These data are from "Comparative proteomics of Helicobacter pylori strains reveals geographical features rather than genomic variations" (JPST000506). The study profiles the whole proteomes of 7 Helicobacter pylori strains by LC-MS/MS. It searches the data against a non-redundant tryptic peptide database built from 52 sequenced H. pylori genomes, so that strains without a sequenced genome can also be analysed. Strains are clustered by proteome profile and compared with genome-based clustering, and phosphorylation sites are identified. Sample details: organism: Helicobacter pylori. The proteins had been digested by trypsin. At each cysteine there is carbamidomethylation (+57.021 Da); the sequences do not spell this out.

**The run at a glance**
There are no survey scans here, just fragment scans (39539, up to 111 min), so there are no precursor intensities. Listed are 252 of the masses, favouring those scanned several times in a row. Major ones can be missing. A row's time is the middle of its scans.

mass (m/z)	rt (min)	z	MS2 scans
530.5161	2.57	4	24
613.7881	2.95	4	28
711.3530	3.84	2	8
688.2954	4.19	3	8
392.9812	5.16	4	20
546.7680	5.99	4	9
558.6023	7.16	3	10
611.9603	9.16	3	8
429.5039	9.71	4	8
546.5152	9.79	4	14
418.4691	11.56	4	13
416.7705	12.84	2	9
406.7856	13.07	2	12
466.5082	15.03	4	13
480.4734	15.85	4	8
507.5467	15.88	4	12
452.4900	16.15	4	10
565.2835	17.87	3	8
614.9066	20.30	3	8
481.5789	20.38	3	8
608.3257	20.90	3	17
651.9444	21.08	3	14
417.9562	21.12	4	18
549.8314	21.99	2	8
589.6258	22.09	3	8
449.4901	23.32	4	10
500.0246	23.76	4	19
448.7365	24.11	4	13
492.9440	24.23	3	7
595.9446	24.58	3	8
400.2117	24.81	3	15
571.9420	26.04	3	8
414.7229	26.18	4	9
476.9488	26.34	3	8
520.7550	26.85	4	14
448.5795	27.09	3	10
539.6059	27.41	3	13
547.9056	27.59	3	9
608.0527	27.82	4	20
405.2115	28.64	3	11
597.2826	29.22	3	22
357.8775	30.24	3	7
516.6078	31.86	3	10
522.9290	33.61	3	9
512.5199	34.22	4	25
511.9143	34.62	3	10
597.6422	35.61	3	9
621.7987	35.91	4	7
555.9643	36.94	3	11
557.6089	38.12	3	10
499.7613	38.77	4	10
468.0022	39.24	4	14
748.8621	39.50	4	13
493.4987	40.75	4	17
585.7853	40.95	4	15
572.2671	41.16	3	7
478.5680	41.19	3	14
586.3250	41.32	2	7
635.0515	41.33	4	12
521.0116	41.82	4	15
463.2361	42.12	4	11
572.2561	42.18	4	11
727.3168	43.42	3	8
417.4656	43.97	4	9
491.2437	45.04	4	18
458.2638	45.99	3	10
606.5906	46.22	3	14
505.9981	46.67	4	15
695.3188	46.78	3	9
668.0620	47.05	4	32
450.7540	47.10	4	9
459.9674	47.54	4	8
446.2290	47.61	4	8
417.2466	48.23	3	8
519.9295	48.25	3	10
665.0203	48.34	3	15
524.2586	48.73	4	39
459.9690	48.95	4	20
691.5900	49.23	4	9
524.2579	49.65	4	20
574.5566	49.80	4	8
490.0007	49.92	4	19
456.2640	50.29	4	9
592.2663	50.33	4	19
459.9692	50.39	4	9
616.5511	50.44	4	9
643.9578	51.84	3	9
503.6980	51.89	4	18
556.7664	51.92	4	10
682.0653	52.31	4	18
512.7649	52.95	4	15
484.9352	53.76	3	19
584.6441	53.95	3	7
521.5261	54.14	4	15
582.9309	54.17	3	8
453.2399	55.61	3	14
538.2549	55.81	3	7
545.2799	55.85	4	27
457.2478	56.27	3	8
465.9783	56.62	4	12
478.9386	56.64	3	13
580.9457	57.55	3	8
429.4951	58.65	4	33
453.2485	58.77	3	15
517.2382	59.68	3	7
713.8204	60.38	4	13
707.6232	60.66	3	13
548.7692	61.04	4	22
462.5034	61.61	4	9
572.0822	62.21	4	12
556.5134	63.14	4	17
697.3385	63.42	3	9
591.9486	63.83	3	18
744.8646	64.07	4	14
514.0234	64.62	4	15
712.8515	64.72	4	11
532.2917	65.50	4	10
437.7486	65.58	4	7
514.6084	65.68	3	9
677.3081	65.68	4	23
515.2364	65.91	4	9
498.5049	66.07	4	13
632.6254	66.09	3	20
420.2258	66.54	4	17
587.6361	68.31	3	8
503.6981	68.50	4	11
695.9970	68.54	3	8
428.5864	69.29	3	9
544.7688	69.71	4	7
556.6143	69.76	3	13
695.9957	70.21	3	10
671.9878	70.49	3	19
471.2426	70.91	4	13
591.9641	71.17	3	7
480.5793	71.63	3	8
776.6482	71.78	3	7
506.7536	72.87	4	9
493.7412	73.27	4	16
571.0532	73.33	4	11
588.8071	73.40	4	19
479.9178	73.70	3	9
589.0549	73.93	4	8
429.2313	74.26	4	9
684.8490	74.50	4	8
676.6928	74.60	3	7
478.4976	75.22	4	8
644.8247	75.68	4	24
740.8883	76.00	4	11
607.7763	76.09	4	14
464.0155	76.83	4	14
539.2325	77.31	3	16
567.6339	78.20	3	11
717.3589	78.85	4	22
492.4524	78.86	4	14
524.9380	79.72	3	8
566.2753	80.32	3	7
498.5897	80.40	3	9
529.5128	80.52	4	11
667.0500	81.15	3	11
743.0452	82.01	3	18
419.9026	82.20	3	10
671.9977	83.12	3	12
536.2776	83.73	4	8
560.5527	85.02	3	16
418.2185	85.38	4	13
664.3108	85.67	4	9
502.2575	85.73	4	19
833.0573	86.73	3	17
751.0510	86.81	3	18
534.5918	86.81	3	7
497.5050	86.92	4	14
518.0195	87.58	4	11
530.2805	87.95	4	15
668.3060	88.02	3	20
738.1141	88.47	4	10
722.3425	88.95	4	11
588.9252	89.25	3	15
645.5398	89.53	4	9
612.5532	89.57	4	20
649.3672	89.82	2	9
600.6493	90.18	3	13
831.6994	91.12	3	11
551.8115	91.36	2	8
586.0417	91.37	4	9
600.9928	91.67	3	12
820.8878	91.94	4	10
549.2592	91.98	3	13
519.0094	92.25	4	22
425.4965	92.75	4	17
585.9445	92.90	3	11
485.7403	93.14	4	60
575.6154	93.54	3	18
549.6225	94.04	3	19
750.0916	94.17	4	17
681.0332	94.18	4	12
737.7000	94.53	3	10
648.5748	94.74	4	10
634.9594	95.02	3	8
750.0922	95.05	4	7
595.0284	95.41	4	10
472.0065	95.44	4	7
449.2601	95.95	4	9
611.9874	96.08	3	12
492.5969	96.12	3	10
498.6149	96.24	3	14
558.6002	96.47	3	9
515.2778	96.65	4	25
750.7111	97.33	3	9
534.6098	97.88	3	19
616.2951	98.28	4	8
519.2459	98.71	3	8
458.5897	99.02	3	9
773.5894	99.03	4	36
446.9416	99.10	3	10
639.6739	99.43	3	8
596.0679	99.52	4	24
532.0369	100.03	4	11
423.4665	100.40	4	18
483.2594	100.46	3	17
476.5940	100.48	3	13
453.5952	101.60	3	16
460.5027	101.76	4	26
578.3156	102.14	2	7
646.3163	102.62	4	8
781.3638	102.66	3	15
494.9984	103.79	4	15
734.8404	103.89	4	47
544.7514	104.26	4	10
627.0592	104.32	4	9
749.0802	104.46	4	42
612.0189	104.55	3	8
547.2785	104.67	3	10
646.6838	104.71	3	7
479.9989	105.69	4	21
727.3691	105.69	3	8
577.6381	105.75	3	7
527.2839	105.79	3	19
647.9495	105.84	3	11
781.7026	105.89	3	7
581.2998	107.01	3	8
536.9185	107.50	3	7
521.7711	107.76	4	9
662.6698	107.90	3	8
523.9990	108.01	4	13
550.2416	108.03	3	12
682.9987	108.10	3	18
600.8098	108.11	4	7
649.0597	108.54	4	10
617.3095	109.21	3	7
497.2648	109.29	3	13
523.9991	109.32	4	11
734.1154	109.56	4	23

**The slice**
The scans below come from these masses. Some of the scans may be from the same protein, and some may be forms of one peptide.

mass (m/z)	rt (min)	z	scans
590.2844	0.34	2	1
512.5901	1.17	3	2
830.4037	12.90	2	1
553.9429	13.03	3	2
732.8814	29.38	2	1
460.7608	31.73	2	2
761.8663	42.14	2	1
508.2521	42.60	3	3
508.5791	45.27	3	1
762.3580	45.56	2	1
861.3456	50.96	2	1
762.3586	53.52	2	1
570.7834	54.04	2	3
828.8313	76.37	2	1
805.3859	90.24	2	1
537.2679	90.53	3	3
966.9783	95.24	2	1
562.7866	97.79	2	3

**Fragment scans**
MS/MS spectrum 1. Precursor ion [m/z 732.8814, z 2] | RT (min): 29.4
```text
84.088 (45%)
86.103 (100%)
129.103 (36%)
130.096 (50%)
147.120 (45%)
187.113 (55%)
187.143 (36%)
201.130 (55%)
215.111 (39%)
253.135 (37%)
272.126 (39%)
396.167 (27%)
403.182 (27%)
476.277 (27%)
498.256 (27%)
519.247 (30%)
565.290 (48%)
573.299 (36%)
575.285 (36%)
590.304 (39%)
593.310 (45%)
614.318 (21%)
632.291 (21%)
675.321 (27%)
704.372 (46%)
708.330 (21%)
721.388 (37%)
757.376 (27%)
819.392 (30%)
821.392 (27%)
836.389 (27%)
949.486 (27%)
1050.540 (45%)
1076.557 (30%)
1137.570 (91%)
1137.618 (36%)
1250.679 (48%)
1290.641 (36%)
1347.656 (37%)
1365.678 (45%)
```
ID: VDLSTIDRPSSFK
Match confidence: 0.99
Other contenders: none in contention
From: UPF0026 protein HP_0117 (HP_0117, P56080) (or a close relative)
Explained peaks:
* 1137.570 = y10
* 565.290 = y5
* 1050.540 = y9
* 1365.678 = y12
* 1347.656 = y12-18
* 721.388 = y6
* 129.103 = y1-18
* 819.392 = y7-17
* 949.486 = y8

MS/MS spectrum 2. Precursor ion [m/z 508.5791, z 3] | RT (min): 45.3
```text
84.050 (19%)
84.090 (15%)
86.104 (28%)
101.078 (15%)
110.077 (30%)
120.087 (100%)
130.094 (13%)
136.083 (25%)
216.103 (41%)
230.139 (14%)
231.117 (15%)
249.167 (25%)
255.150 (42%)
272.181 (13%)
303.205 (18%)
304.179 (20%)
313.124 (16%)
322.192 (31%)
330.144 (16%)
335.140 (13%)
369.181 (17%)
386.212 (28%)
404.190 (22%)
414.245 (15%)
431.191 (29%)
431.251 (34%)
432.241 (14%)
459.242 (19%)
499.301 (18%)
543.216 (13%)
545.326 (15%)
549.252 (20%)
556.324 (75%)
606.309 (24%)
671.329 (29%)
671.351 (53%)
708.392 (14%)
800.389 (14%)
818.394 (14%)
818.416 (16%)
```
ID: TNNTFQFN(+0.98)GINPR
Match confidence: 0.99
Other contenders: none in contention
From: Restriction endonuclease (RGC53_05350, A0AAW8XEG7)
Explained peaks:
* 556.324 = y5
* 671.351 = y6
* 255.150 = y2-17
* 216.103 = b2
* 431.191 = b4
* 386.212 = y3
* 499.301 = y4
* 369.181 = y3-17
* 818.416 = y7
* 313.124 = b3-17
* 330.144 = b3

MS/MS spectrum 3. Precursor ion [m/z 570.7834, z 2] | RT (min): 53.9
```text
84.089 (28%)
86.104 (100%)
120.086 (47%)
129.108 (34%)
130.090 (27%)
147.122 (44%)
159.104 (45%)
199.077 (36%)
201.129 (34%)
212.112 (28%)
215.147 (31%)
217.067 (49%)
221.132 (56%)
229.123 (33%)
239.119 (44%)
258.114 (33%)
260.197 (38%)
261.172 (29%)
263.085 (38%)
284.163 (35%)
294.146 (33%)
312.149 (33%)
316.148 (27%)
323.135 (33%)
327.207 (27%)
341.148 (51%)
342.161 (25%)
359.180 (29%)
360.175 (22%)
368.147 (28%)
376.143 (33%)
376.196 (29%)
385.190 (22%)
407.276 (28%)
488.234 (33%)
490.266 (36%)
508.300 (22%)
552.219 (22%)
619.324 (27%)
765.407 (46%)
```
ID: M(+15.99)DLEQTFLK
Match confidence: 0.99
Other contenders: none in contention
From: a variant or close relative of Restriction endonuclease (RGC53_05350, A0AAW8XEG7)
Explained peaks:
* 765.407 = y6
* 260.197 = y2
* 312.149 = b3-64
* 376.143 = b3
* 407.276 = y3
* 130.090 = y1-17
* 619.324 = y5-17
* 508.300 = y4

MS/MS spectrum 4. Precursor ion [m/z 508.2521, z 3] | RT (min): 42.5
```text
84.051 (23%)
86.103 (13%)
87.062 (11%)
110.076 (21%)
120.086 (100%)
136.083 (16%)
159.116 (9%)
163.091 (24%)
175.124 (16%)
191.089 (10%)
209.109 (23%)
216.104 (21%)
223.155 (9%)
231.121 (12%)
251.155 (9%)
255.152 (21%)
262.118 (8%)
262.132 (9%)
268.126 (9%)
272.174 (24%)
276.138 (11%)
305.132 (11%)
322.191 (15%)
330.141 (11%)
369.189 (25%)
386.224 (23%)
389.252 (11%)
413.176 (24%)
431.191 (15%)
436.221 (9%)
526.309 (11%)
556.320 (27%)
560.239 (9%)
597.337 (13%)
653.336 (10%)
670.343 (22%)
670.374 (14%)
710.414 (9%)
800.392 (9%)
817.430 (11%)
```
Relative to scan 2, the neutral mass is about 0.98 Da lighter. Recurring here: that scan's b2, b3, b4 and y5. Shifted by that mass: that scan's y6 to 670.374, y7 to 817.430.
ID: TNNTFQFNGINPR
Match confidence: 0.99
Other contenders: none in contention
From: Restriction endonuclease (RGC53_05350, A0AAW8XEG7)
Explained peaks:
* 556.320 = y5
* 369.189 = y3-17
* 272.174 = y2
* 413.176 = b4-18
* 386.224 = y3
* 216.104 = b2
* 255.152 = y2-17
* 175.124 = y1
* 431.191 = b4
* 670.374 = y6
* 817.430 = y7
* 330.141 = b3
* 653.336 = y6-17
* 560.239 = b5-18
* 800.392 = y7-17

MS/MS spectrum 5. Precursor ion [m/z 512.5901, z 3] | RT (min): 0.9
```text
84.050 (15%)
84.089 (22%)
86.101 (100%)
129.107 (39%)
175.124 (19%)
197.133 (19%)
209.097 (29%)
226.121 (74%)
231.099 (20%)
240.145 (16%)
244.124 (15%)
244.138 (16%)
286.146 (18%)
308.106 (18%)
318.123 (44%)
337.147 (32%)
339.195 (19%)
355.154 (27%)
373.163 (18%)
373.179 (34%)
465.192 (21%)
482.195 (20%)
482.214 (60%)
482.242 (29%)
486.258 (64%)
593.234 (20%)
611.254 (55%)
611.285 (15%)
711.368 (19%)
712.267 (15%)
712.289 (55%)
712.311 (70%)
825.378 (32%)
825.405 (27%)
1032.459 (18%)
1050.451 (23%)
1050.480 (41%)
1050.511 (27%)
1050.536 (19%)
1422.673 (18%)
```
ID: IDKEPQLTEFCR
Match confidence: 0.99
Other contenders: none in contention
From: Glycosyltransferase family 8 protein (HG562_05355, A0AAE7P6K4)
Explained peaks:
* 712.311 = y5
* 486.258 = b4
* 482.214 = y3
* 611.254 = y4
* 318.123 = y2-17
* 373.179 = internal DKE
* 825.405 = y6
* 1050.511 = y8
* 465.192 = y3-17
* 175.124 = y1
* 711.368 = b6
* 1422.673 = y11

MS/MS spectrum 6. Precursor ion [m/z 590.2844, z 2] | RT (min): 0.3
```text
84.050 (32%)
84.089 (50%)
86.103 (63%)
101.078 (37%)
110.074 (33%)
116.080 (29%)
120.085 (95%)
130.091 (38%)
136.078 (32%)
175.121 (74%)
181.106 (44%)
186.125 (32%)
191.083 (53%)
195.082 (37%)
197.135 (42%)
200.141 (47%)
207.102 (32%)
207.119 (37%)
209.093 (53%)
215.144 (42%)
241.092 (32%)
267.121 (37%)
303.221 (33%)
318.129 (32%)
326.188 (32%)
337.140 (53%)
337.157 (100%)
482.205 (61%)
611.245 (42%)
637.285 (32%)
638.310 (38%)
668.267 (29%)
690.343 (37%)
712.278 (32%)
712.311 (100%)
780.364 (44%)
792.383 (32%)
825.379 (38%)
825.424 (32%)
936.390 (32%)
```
Relative to scan 5, this peptide measures about 356.19 Da lighter. Recurring here: scan 5's y1, y3, y4 and y5.
ID: EPQLTEFCR
Match confidence: 0.99
Other contenders: none in contention
From: Glycosyltransferase family 8 protein (HG562_05355, A0AAE7P6K4)
Explained peaks:
* 337.157 = b3-18
* 712.311 = y5
* 175.121 = y1
* 482.205 = y3
* 209.093 = b2-18
* 611.245 = y4
* 825.379 = y6
* 318.129 = y2-17
* 936.390 = y7-17

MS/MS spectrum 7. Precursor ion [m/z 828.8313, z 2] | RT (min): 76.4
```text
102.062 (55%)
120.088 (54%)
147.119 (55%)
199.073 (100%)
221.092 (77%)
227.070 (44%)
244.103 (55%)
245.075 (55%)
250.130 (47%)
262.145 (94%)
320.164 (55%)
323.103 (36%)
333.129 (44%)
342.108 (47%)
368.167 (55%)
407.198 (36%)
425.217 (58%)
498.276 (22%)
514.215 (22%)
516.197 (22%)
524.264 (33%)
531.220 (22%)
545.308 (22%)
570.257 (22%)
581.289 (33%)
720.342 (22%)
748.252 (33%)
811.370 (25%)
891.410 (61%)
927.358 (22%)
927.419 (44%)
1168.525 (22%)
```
ID: EDDENYFYGVYDK
Match confidence: 0.99
Other contenders: none in contention
From: Glycosyltransferase family 8 protein (HG562_05355, A0AAE7P6K4)
Explained peaks:
* 262.145 = y2
* 891.410 = y7
* 425.217 = y3
* 320.164 = internal YGV
* 245.075 = b2
* 227.070 = b2-18
* 407.198 = y3-18
* 524.264 = y4
* 581.289 = y5
* 748.252 = b6-18
* 1168.525 = y9
* 531.220 = internal YFYG

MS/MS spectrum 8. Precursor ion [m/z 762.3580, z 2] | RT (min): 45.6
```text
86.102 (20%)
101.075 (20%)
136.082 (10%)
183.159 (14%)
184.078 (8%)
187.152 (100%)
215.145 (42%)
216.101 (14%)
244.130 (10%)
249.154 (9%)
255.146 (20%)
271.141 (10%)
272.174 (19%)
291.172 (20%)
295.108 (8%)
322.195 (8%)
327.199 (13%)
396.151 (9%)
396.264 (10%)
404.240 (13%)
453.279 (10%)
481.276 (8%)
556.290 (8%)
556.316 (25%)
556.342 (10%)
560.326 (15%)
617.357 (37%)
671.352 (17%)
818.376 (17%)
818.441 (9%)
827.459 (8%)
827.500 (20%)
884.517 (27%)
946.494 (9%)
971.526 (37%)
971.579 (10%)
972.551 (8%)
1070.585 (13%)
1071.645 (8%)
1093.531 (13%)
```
Same neutral mass as scan 2, at another charge and at about the same time. Recurring here: that scan's b2, y5 and y6.
ID: TNNTFQFN(+0.98)GINPR
Match confidence: 0.98
Other contenders: none in contention
From: Restriction endonuclease (RGC53_05350, A0AAW8XEG7)
Explained peaks:
* 556.316 = y5
* 255.146 = y2-17
* 272.174 = y2
* 671.352 = y6
* 216.101 = b2
* 1093.531 = y9
* 818.441 = y7
* 946.494 = y8

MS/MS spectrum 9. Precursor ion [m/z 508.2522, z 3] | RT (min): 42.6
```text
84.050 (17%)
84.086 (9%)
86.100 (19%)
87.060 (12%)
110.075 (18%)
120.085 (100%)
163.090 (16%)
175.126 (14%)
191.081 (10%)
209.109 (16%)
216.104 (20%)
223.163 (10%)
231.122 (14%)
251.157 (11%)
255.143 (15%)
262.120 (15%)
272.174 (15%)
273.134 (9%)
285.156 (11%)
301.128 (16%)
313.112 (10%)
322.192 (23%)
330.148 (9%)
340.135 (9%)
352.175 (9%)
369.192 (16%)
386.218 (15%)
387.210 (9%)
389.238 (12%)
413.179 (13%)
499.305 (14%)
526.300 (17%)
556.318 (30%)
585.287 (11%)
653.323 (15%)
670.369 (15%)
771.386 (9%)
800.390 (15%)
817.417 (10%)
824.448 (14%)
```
Same precursor as scan 4 and at about the same time. The peaks in common include scan 4's b2, b3, y1, y2, y3, y5, y6 and y7.
ID: TNNTFQFNGINPR
Match confidence: 0.99
Other contenders: none in contention
From: Restriction endonuclease (RGC53_05350, A0AAW8XEG7)
Explained peaks:
* 120.085 = Imm-F
* 556.318 = y5
* 216.104 = b2
* 369.192 = y3-17
* 272.174 = y2
* 670.369 = y6
* 800.390 = y7-17
* 386.218 = y3
* 653.323 = y6-17
* 255.143 = y2-17
* 175.126 = y1
* 499.305 = y4
* 413.179 = b4-18
* 285.156 = internal NGI
* 817.417 = y7
* 313.112 = b3-17
* 330.148 = b3

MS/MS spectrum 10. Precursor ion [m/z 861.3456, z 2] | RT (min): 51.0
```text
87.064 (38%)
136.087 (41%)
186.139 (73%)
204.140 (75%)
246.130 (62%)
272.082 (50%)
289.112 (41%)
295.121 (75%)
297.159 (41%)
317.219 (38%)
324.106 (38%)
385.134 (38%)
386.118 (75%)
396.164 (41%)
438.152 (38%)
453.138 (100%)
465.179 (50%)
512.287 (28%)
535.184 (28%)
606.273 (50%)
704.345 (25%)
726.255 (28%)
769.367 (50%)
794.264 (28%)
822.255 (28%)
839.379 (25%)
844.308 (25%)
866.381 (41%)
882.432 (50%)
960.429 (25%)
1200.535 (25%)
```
ID: QCNYNCIYCELGK
Match confidence: 0.90
Other contenders: none in contention
From: UPF0026 protein HP_0117 (HP_0117, P56080) (or a close relative)
Explained peaks:
* 453.138 = internal YCE
* 204.140 = y2
* 386.118 = b3-17
* 606.273 = y5
* 769.367 = y6
* 882.432 = y7
* 317.219 = y3
* 385.134 = b3-18
* 822.255 = b6-18

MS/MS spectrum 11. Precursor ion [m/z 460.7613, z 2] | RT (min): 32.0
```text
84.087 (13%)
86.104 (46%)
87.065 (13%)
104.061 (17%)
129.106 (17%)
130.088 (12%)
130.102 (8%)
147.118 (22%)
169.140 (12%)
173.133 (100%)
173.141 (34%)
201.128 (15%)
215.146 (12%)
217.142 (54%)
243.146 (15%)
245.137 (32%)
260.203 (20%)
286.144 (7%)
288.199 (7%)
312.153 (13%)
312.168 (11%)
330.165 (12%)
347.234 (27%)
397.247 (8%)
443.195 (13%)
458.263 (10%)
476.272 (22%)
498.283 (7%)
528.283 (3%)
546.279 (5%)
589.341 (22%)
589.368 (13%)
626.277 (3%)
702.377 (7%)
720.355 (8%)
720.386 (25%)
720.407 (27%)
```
ID: SLMLESLK
Match confidence: 0.99
Other contenders: none in contention
From: Putative phosphate permease HP_1491 (HP_1491, O26024) (or a close relative)
Explained peaks:
* 173.133 = a2
* 347.234 = y3
* 720.386 = y6
* 147.118 = y1
* 476.272 = y4
* 260.203 = y2
* 129.106 = y1-18
* 201.128 = b2
* 589.368 = y5
* 130.088 = y1-17
* 458.263 = y4-18
* 702.377 = y6-18

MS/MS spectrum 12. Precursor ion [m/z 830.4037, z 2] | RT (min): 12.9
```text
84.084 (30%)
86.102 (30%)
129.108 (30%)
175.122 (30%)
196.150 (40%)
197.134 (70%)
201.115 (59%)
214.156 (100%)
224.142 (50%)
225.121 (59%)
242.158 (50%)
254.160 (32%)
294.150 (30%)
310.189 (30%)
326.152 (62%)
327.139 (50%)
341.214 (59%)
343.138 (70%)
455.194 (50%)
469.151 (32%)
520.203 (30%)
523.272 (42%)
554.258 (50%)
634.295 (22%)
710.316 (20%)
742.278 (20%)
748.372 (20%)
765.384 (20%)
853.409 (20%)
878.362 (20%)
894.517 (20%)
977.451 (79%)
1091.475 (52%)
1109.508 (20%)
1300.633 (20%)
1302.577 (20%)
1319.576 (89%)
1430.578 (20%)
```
ID: QLVPMNPDNQVNYK
Match confidence: 0.90
Other contenders: none in contention
From: Restriction endonuclease (RGC53_05350, A0AAW8XEG7)
Explained peaks:
* 214.156 = a2
* 1319.576 = y11
* 977.451 = y8
* 343.138 = internal PMN
* 225.121 = b2-17
* 341.214 = b3
* 1091.475 = y9
* 242.158 = b2
* 224.142 = b2-18
* 523.272 = y4
* 634.295 = y5-17
* 748.372 = y6-17
* 765.384 = y6
* 878.362 = b8-17
* 1302.577 = y11-17

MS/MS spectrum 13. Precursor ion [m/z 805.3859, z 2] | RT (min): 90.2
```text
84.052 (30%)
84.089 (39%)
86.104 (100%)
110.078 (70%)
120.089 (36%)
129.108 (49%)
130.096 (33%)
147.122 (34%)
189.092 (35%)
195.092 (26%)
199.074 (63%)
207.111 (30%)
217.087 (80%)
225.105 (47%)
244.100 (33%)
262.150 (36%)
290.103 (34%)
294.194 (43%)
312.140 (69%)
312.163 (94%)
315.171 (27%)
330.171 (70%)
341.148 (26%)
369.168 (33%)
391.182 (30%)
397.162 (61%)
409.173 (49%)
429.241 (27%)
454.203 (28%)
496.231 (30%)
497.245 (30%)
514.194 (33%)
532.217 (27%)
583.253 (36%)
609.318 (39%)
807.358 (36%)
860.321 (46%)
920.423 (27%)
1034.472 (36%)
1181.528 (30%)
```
ID: DTLVFNLSHSSDFK
Match confidence: 0.99
Other contenders: none in contention
From: a variant or close relative of Outer membrane protein (HGK51_05195, A0ABD7CDV8)
Explained peaks:
* 312.163 = b3-18
* 217.087 = b2
* 330.171 = b3
* 199.074 = b2-18
* 583.253 = y5
* 807.358 = y7
* 1034.472 = y9
* 189.092 = a2
* 1181.528 = y10
* 496.231 = y4
* 391.182 = y3-18
* 429.241 = b4
* 920.423 = y8

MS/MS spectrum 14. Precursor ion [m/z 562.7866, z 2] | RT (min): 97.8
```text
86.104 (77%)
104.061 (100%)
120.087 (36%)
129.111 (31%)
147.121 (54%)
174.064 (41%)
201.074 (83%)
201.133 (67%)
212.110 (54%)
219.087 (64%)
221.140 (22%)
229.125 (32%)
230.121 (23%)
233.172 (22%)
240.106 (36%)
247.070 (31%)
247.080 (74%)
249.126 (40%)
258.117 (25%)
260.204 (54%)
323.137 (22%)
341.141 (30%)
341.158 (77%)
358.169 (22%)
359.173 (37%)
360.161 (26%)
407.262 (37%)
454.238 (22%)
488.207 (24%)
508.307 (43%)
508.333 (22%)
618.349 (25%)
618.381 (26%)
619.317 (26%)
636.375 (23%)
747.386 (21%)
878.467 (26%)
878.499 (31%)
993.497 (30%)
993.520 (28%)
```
ID: MDLEQTFLK
Match confidence: 0.99
Other contenders: none in contention
From: a variant or close relative of Restriction endonuclease (RGC53_05350, A0AAW8XEG7)
Explained peaks:
* 219.087 = a2
* 260.204 = y2
* 508.307 = y4
* 407.262 = y3
* 878.499 = y7
* 247.070 = b2
* 993.520 = y8
* 360.161 = b3
* 618.349 = y5-18
* 636.375 = y5
* 747.386 = y6-18

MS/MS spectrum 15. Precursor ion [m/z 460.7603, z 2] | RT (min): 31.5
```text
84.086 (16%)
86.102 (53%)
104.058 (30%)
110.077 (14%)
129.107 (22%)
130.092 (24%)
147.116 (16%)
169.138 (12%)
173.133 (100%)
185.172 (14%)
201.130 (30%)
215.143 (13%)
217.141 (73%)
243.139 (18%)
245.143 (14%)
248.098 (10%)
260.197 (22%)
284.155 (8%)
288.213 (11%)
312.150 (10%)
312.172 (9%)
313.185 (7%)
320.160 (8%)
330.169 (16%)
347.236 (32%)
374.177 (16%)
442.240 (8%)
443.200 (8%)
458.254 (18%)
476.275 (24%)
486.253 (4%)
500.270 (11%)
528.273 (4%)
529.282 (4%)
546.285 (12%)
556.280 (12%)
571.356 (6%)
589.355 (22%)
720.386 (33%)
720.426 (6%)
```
The same precursor as scan 11. The peaks in common include scan 11's b2, y1, y2, y3, y4, y5 and y6.
ID: SLMLESLK
Match confidence: 0.99
Other contenders: none in contention
From: Putative phosphate permease HP_1491 (HP_1491, O26024) (or a close relative)
Explained peaks:
* 173.133 = a2
* 720.386 = y6
* 347.236 = y3
* 201.130 = b2
* 476.275 = y4
* 589.355 = y5
* 260.197 = y2
* 243.139 = internal LE
* 458.254 = y4-18
* 374.177 = internal MLE
* 147.116 = y1
* 330.169 = internal LES
* 215.143 = internal LE-28
* 556.280 = b5-18
* 571.356 = y5-18

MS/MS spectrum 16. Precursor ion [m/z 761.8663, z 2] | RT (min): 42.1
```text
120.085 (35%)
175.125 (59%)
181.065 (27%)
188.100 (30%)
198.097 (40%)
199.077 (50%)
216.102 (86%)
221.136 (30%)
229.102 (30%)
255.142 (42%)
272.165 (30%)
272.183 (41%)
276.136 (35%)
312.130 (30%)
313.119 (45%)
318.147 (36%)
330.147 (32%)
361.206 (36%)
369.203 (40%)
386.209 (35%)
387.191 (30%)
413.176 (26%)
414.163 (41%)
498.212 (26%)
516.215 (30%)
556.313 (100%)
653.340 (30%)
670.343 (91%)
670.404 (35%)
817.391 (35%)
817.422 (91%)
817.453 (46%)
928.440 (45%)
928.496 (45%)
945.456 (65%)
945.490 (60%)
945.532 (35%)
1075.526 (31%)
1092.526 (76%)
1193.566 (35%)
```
Same neutral mass as scan 4, at another charge and at about the same time. The peaks in common include that scan's b2, b3, y1, y5 and y7.
ID: TNNTFQFNGINPR
Match confidence: 0.99
Other contenders: none in contention
From: Restriction endonuclease (RGC53_05350, A0AAW8XEG7)
Explained peaks:
* 556.313 = y5
* 670.343 = y6
* 817.422 = y7
* 216.102 = b2
* 1092.526 = y9
* 945.490 = y8
* 175.125 = y1
* 199.077 = b2-17
* 313.119 = b3-17
* 928.440 = y8-17
* 255.142 = y2-17
* 414.163 = b4-17
* 369.203 = y3-17
* 1193.566 = y10
* 276.136 = internal FQ
* 386.209 = y3
* 330.147 = b3
* 1075.526 = y9-17
* 653.340 = y6-17
* 312.130 = b3-18
* 188.100 = a2
* 272.165 = y2
* 413.176 = b4-18

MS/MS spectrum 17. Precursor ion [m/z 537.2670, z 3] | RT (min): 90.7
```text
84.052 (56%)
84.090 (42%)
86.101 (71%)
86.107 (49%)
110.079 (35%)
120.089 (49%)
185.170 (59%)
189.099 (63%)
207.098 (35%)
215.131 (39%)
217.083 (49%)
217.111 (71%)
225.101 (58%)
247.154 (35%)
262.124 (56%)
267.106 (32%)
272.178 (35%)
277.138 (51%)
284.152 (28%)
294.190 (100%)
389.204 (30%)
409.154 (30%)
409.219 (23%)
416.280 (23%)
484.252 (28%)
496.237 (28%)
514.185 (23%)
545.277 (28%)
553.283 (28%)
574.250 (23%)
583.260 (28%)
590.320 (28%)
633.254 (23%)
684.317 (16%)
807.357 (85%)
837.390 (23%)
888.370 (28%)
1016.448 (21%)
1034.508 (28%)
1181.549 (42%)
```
Same neutral mass as scan 13, at another charge and at about the same time. The peaks in common include that scan's b2, y4, y5, y7 and y10.
ID: DTLVFNLSHSSDFK
Match confidence: 0.99
Other contenders: none in contention
From: a variant or close relative of Outer membrane protein (HGK51_05195, A0ABD7CDV8)
Explained peaks:
* 294.190 = y2
* 807.357 = y7
* 217.083 = b2
* 1181.549 = y10
* 496.237 = y4
* 583.260 = y5
* 1034.508 = y9
* 409.219 = y3
* 1016.448 = y9-18

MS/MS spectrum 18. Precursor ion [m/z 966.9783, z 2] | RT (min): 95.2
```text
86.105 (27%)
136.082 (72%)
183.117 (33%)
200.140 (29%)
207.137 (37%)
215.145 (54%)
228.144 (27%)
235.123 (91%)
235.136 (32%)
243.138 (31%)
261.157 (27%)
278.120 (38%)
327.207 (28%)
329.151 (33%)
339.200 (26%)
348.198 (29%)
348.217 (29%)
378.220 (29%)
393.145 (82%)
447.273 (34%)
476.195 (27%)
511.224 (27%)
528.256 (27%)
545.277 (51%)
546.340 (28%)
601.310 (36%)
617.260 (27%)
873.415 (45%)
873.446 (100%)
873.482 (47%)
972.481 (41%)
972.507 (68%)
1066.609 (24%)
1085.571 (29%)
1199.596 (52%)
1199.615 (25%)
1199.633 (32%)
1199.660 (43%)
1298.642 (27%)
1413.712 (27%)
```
ID: EIYNDVNLVSQINQQR
Match confidence: 0.90
Other contenders: none in contention
From: a variant or close relative of Outer membrane protein (HGK51_05195, A0ABD7CDV8)
Explained peaks:
* 873.446 = y7
* 972.507 = y8
* 215.145 = a2
* 545.277 = y4
* 1199.660 = y10
* 243.138 = b2
* 1085.571 = y9
* 528.256 = y4-17
* 617.260 = b5-18
* 1413.712 = y12

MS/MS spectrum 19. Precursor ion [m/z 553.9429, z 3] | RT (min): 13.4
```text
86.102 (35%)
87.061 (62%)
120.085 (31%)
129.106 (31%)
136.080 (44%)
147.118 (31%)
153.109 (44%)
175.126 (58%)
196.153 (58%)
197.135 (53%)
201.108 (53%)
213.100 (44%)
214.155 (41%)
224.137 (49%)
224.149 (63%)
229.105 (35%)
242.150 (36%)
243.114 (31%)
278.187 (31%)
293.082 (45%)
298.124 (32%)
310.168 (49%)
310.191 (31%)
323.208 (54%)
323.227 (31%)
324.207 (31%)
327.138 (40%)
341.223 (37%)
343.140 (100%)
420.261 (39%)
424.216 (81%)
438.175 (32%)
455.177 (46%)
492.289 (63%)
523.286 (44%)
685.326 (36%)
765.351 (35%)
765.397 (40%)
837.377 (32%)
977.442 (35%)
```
Same neutral mass as scan 12, at another charge. Recurring here: that scan's b2, b3, y6 and y8.
ID: QLVPMNPDNQVNYK
Match confidence: 0.99
Other contenders: none in contention
From: Restriction endonuclease (RGC53_05350, A0AAW8XEG7)
Explained peaks:
* 343.140 = internal PMN
* 424.216 = y3
* 323.208 = b3-18
* 310.168 = y2
* 224.137 = b2-18
* 523.286 = y4
* 214.155 = a2
* 765.397 = y6
* 420.261 = b4-18
* 341.223 = b3
* 242.150 = b2
* 977.442 = y8
* 147.118 = y1

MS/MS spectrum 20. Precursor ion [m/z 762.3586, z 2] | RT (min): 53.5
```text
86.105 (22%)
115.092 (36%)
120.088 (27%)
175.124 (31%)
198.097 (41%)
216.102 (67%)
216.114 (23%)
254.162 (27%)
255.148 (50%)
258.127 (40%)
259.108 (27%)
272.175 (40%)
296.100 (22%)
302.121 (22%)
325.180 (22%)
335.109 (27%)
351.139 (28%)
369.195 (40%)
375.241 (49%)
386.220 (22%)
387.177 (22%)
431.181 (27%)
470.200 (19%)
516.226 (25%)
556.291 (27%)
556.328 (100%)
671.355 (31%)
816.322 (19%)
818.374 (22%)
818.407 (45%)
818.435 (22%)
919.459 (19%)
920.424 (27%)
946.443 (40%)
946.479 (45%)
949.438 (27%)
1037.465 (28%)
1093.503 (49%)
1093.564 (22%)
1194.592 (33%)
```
Same precursor as scan 8, but 8 min later. Shared peaks include that scan's b2, y2, y5, y6 and y8.
ID: TNNTFQFN(+0.98)GINPR
Match confidence: 0.99
Other contenders: none in contention
From: Restriction endonuclease (RGC53_05350, A0AAW8XEG7)
Explained peaks:
* 556.328 = y5
* 216.102 = b2
* 255.148 = y2-17
* 818.407 = y7
* 946.479 = y8
* 198.097 = b2-18
* 272.175 = y2
* 369.195 = y3-17
* 1194.592 = y10
* 175.124 = y1
* 671.355 = y6
* 254.162 = y2-18
* 431.181 = b4
* 386.220 = y3
* 1093.564 = y9

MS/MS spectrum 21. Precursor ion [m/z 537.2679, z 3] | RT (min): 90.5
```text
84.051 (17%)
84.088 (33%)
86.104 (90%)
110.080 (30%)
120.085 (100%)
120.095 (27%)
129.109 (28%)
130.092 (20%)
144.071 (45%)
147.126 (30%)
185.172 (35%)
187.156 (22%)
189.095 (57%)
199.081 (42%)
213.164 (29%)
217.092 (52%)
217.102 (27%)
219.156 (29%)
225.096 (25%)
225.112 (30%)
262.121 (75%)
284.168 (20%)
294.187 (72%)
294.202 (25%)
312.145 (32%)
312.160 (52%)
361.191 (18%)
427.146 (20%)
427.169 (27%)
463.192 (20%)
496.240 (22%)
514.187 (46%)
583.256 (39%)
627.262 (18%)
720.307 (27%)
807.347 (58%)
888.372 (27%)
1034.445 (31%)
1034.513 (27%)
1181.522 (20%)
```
The same precursor as scan 17 and at about the same time. The peaks in common include scan 17's y2, y4, y5, y7 and y9.
ID: DTLVFNLSHSSDFK
Match confidence: 0.99
Other contenders: none in contention
From: a variant or close relative of Outer membrane protein (HGK51_05195, A0ABD7CDV8)
Explained peaks:
* 294.187 = y2
* 807.347 = y7
* 312.160 = b3-18
* 583.256 = y5
* 720.307 = y6
* 1034.513 = y9
* 496.240 = y4
* 427.146 = internal HSSD
* 1181.522 = y10

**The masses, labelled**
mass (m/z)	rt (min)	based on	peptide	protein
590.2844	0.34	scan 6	EPQLTEFCR	Glycosyltransferase family 8 protein (A0AAE7P6K4)
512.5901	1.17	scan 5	IDKEPQLTEFCR	Glycosyltransferase family 8 protein (A0AAE7P6K4)
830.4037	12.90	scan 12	QLVPMNPDNQVNYK	Restriction endonuclease (A0AAW8XEG7)
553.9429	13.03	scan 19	QLVPMNPDNQVNYK	Restriction endonuclease (A0AAW8XEG7)
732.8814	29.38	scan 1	VDLSTIDRPSSFK	HP_0117 (or a close relative)
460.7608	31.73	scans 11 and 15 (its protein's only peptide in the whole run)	SLMLESLK	HP_1491 (or a close relative) (rests on one peptide)
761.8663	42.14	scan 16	TNNTFQFNGINPR	Restriction endonuclease (A0AAW8XEG7)
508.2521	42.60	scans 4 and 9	TNNTFQFNGINPR	Restriction endonuclease (A0AAW8XEG7)
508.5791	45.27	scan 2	TNNTFQFN(+0.98)GINPR	Restriction endonuclease (A0AAW8XEG7)
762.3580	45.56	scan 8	TNNTFQFN(+0.98)GINPR	Restriction endonuclease (A0AAW8XEG7)
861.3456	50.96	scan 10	QCNYNCIYCELGK	HP_0117 (or a close relative)
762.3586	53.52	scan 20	TNNTFQFN(+0.98)GINPR	Restriction endonuclease (A0AAW8XEG7)
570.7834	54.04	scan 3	M(+15.99)DLEQTFLK	a variant or close relative of Restriction endonuclease (A0AAW8XEG7)
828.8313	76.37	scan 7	EDDENYFYGVYDK	Glycosyltransferase family 8 protein (A0AAE7P6K4)
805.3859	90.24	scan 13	DTLVFNLSHSSDFK	a variant or close relative of Outer membrane protein (A0ABD7CDV8)
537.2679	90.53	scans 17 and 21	DTLVFNLSHSSDFK	a variant or close relative of Outer membrane protein (A0ABD7CDV8)
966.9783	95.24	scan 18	EIYNDVNLVSQINQQR	a variant or close relative of Outer membrane protein (A0ABD7CDV8)
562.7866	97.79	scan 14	MDLEQTFLK	a variant or close relative of Restriction endonuclease (A0AAW8XEG7)

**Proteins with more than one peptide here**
- Scans 1 and 10: 2 peptides of UPF0026 protein HP_0117 (HP_0117, P56080). These scans cover residues 32-44 and 205-217 of its 308 residues. Each could also come from a close relative.
- Scans 2, 3, 4, 8, 9, 12, 14, 16, 19 and 20: 3 peptides of Restriction endonuclease (RGC53_05350, A0AAW8XEG7) or of its close relatives.
- Scans 5, 6 and 7: 3 peptides of Glycosyltransferase family 8 protein (HG562_05355, A0AAE7P6K4). These scans cover residues 146-158 and 191-202 of its 386 residues.
- Scans 13, 17, 18 and 21: 2 peptides of Outer membrane protein (HGK51_05195, A0ABD7CDV8) or of its close relatives.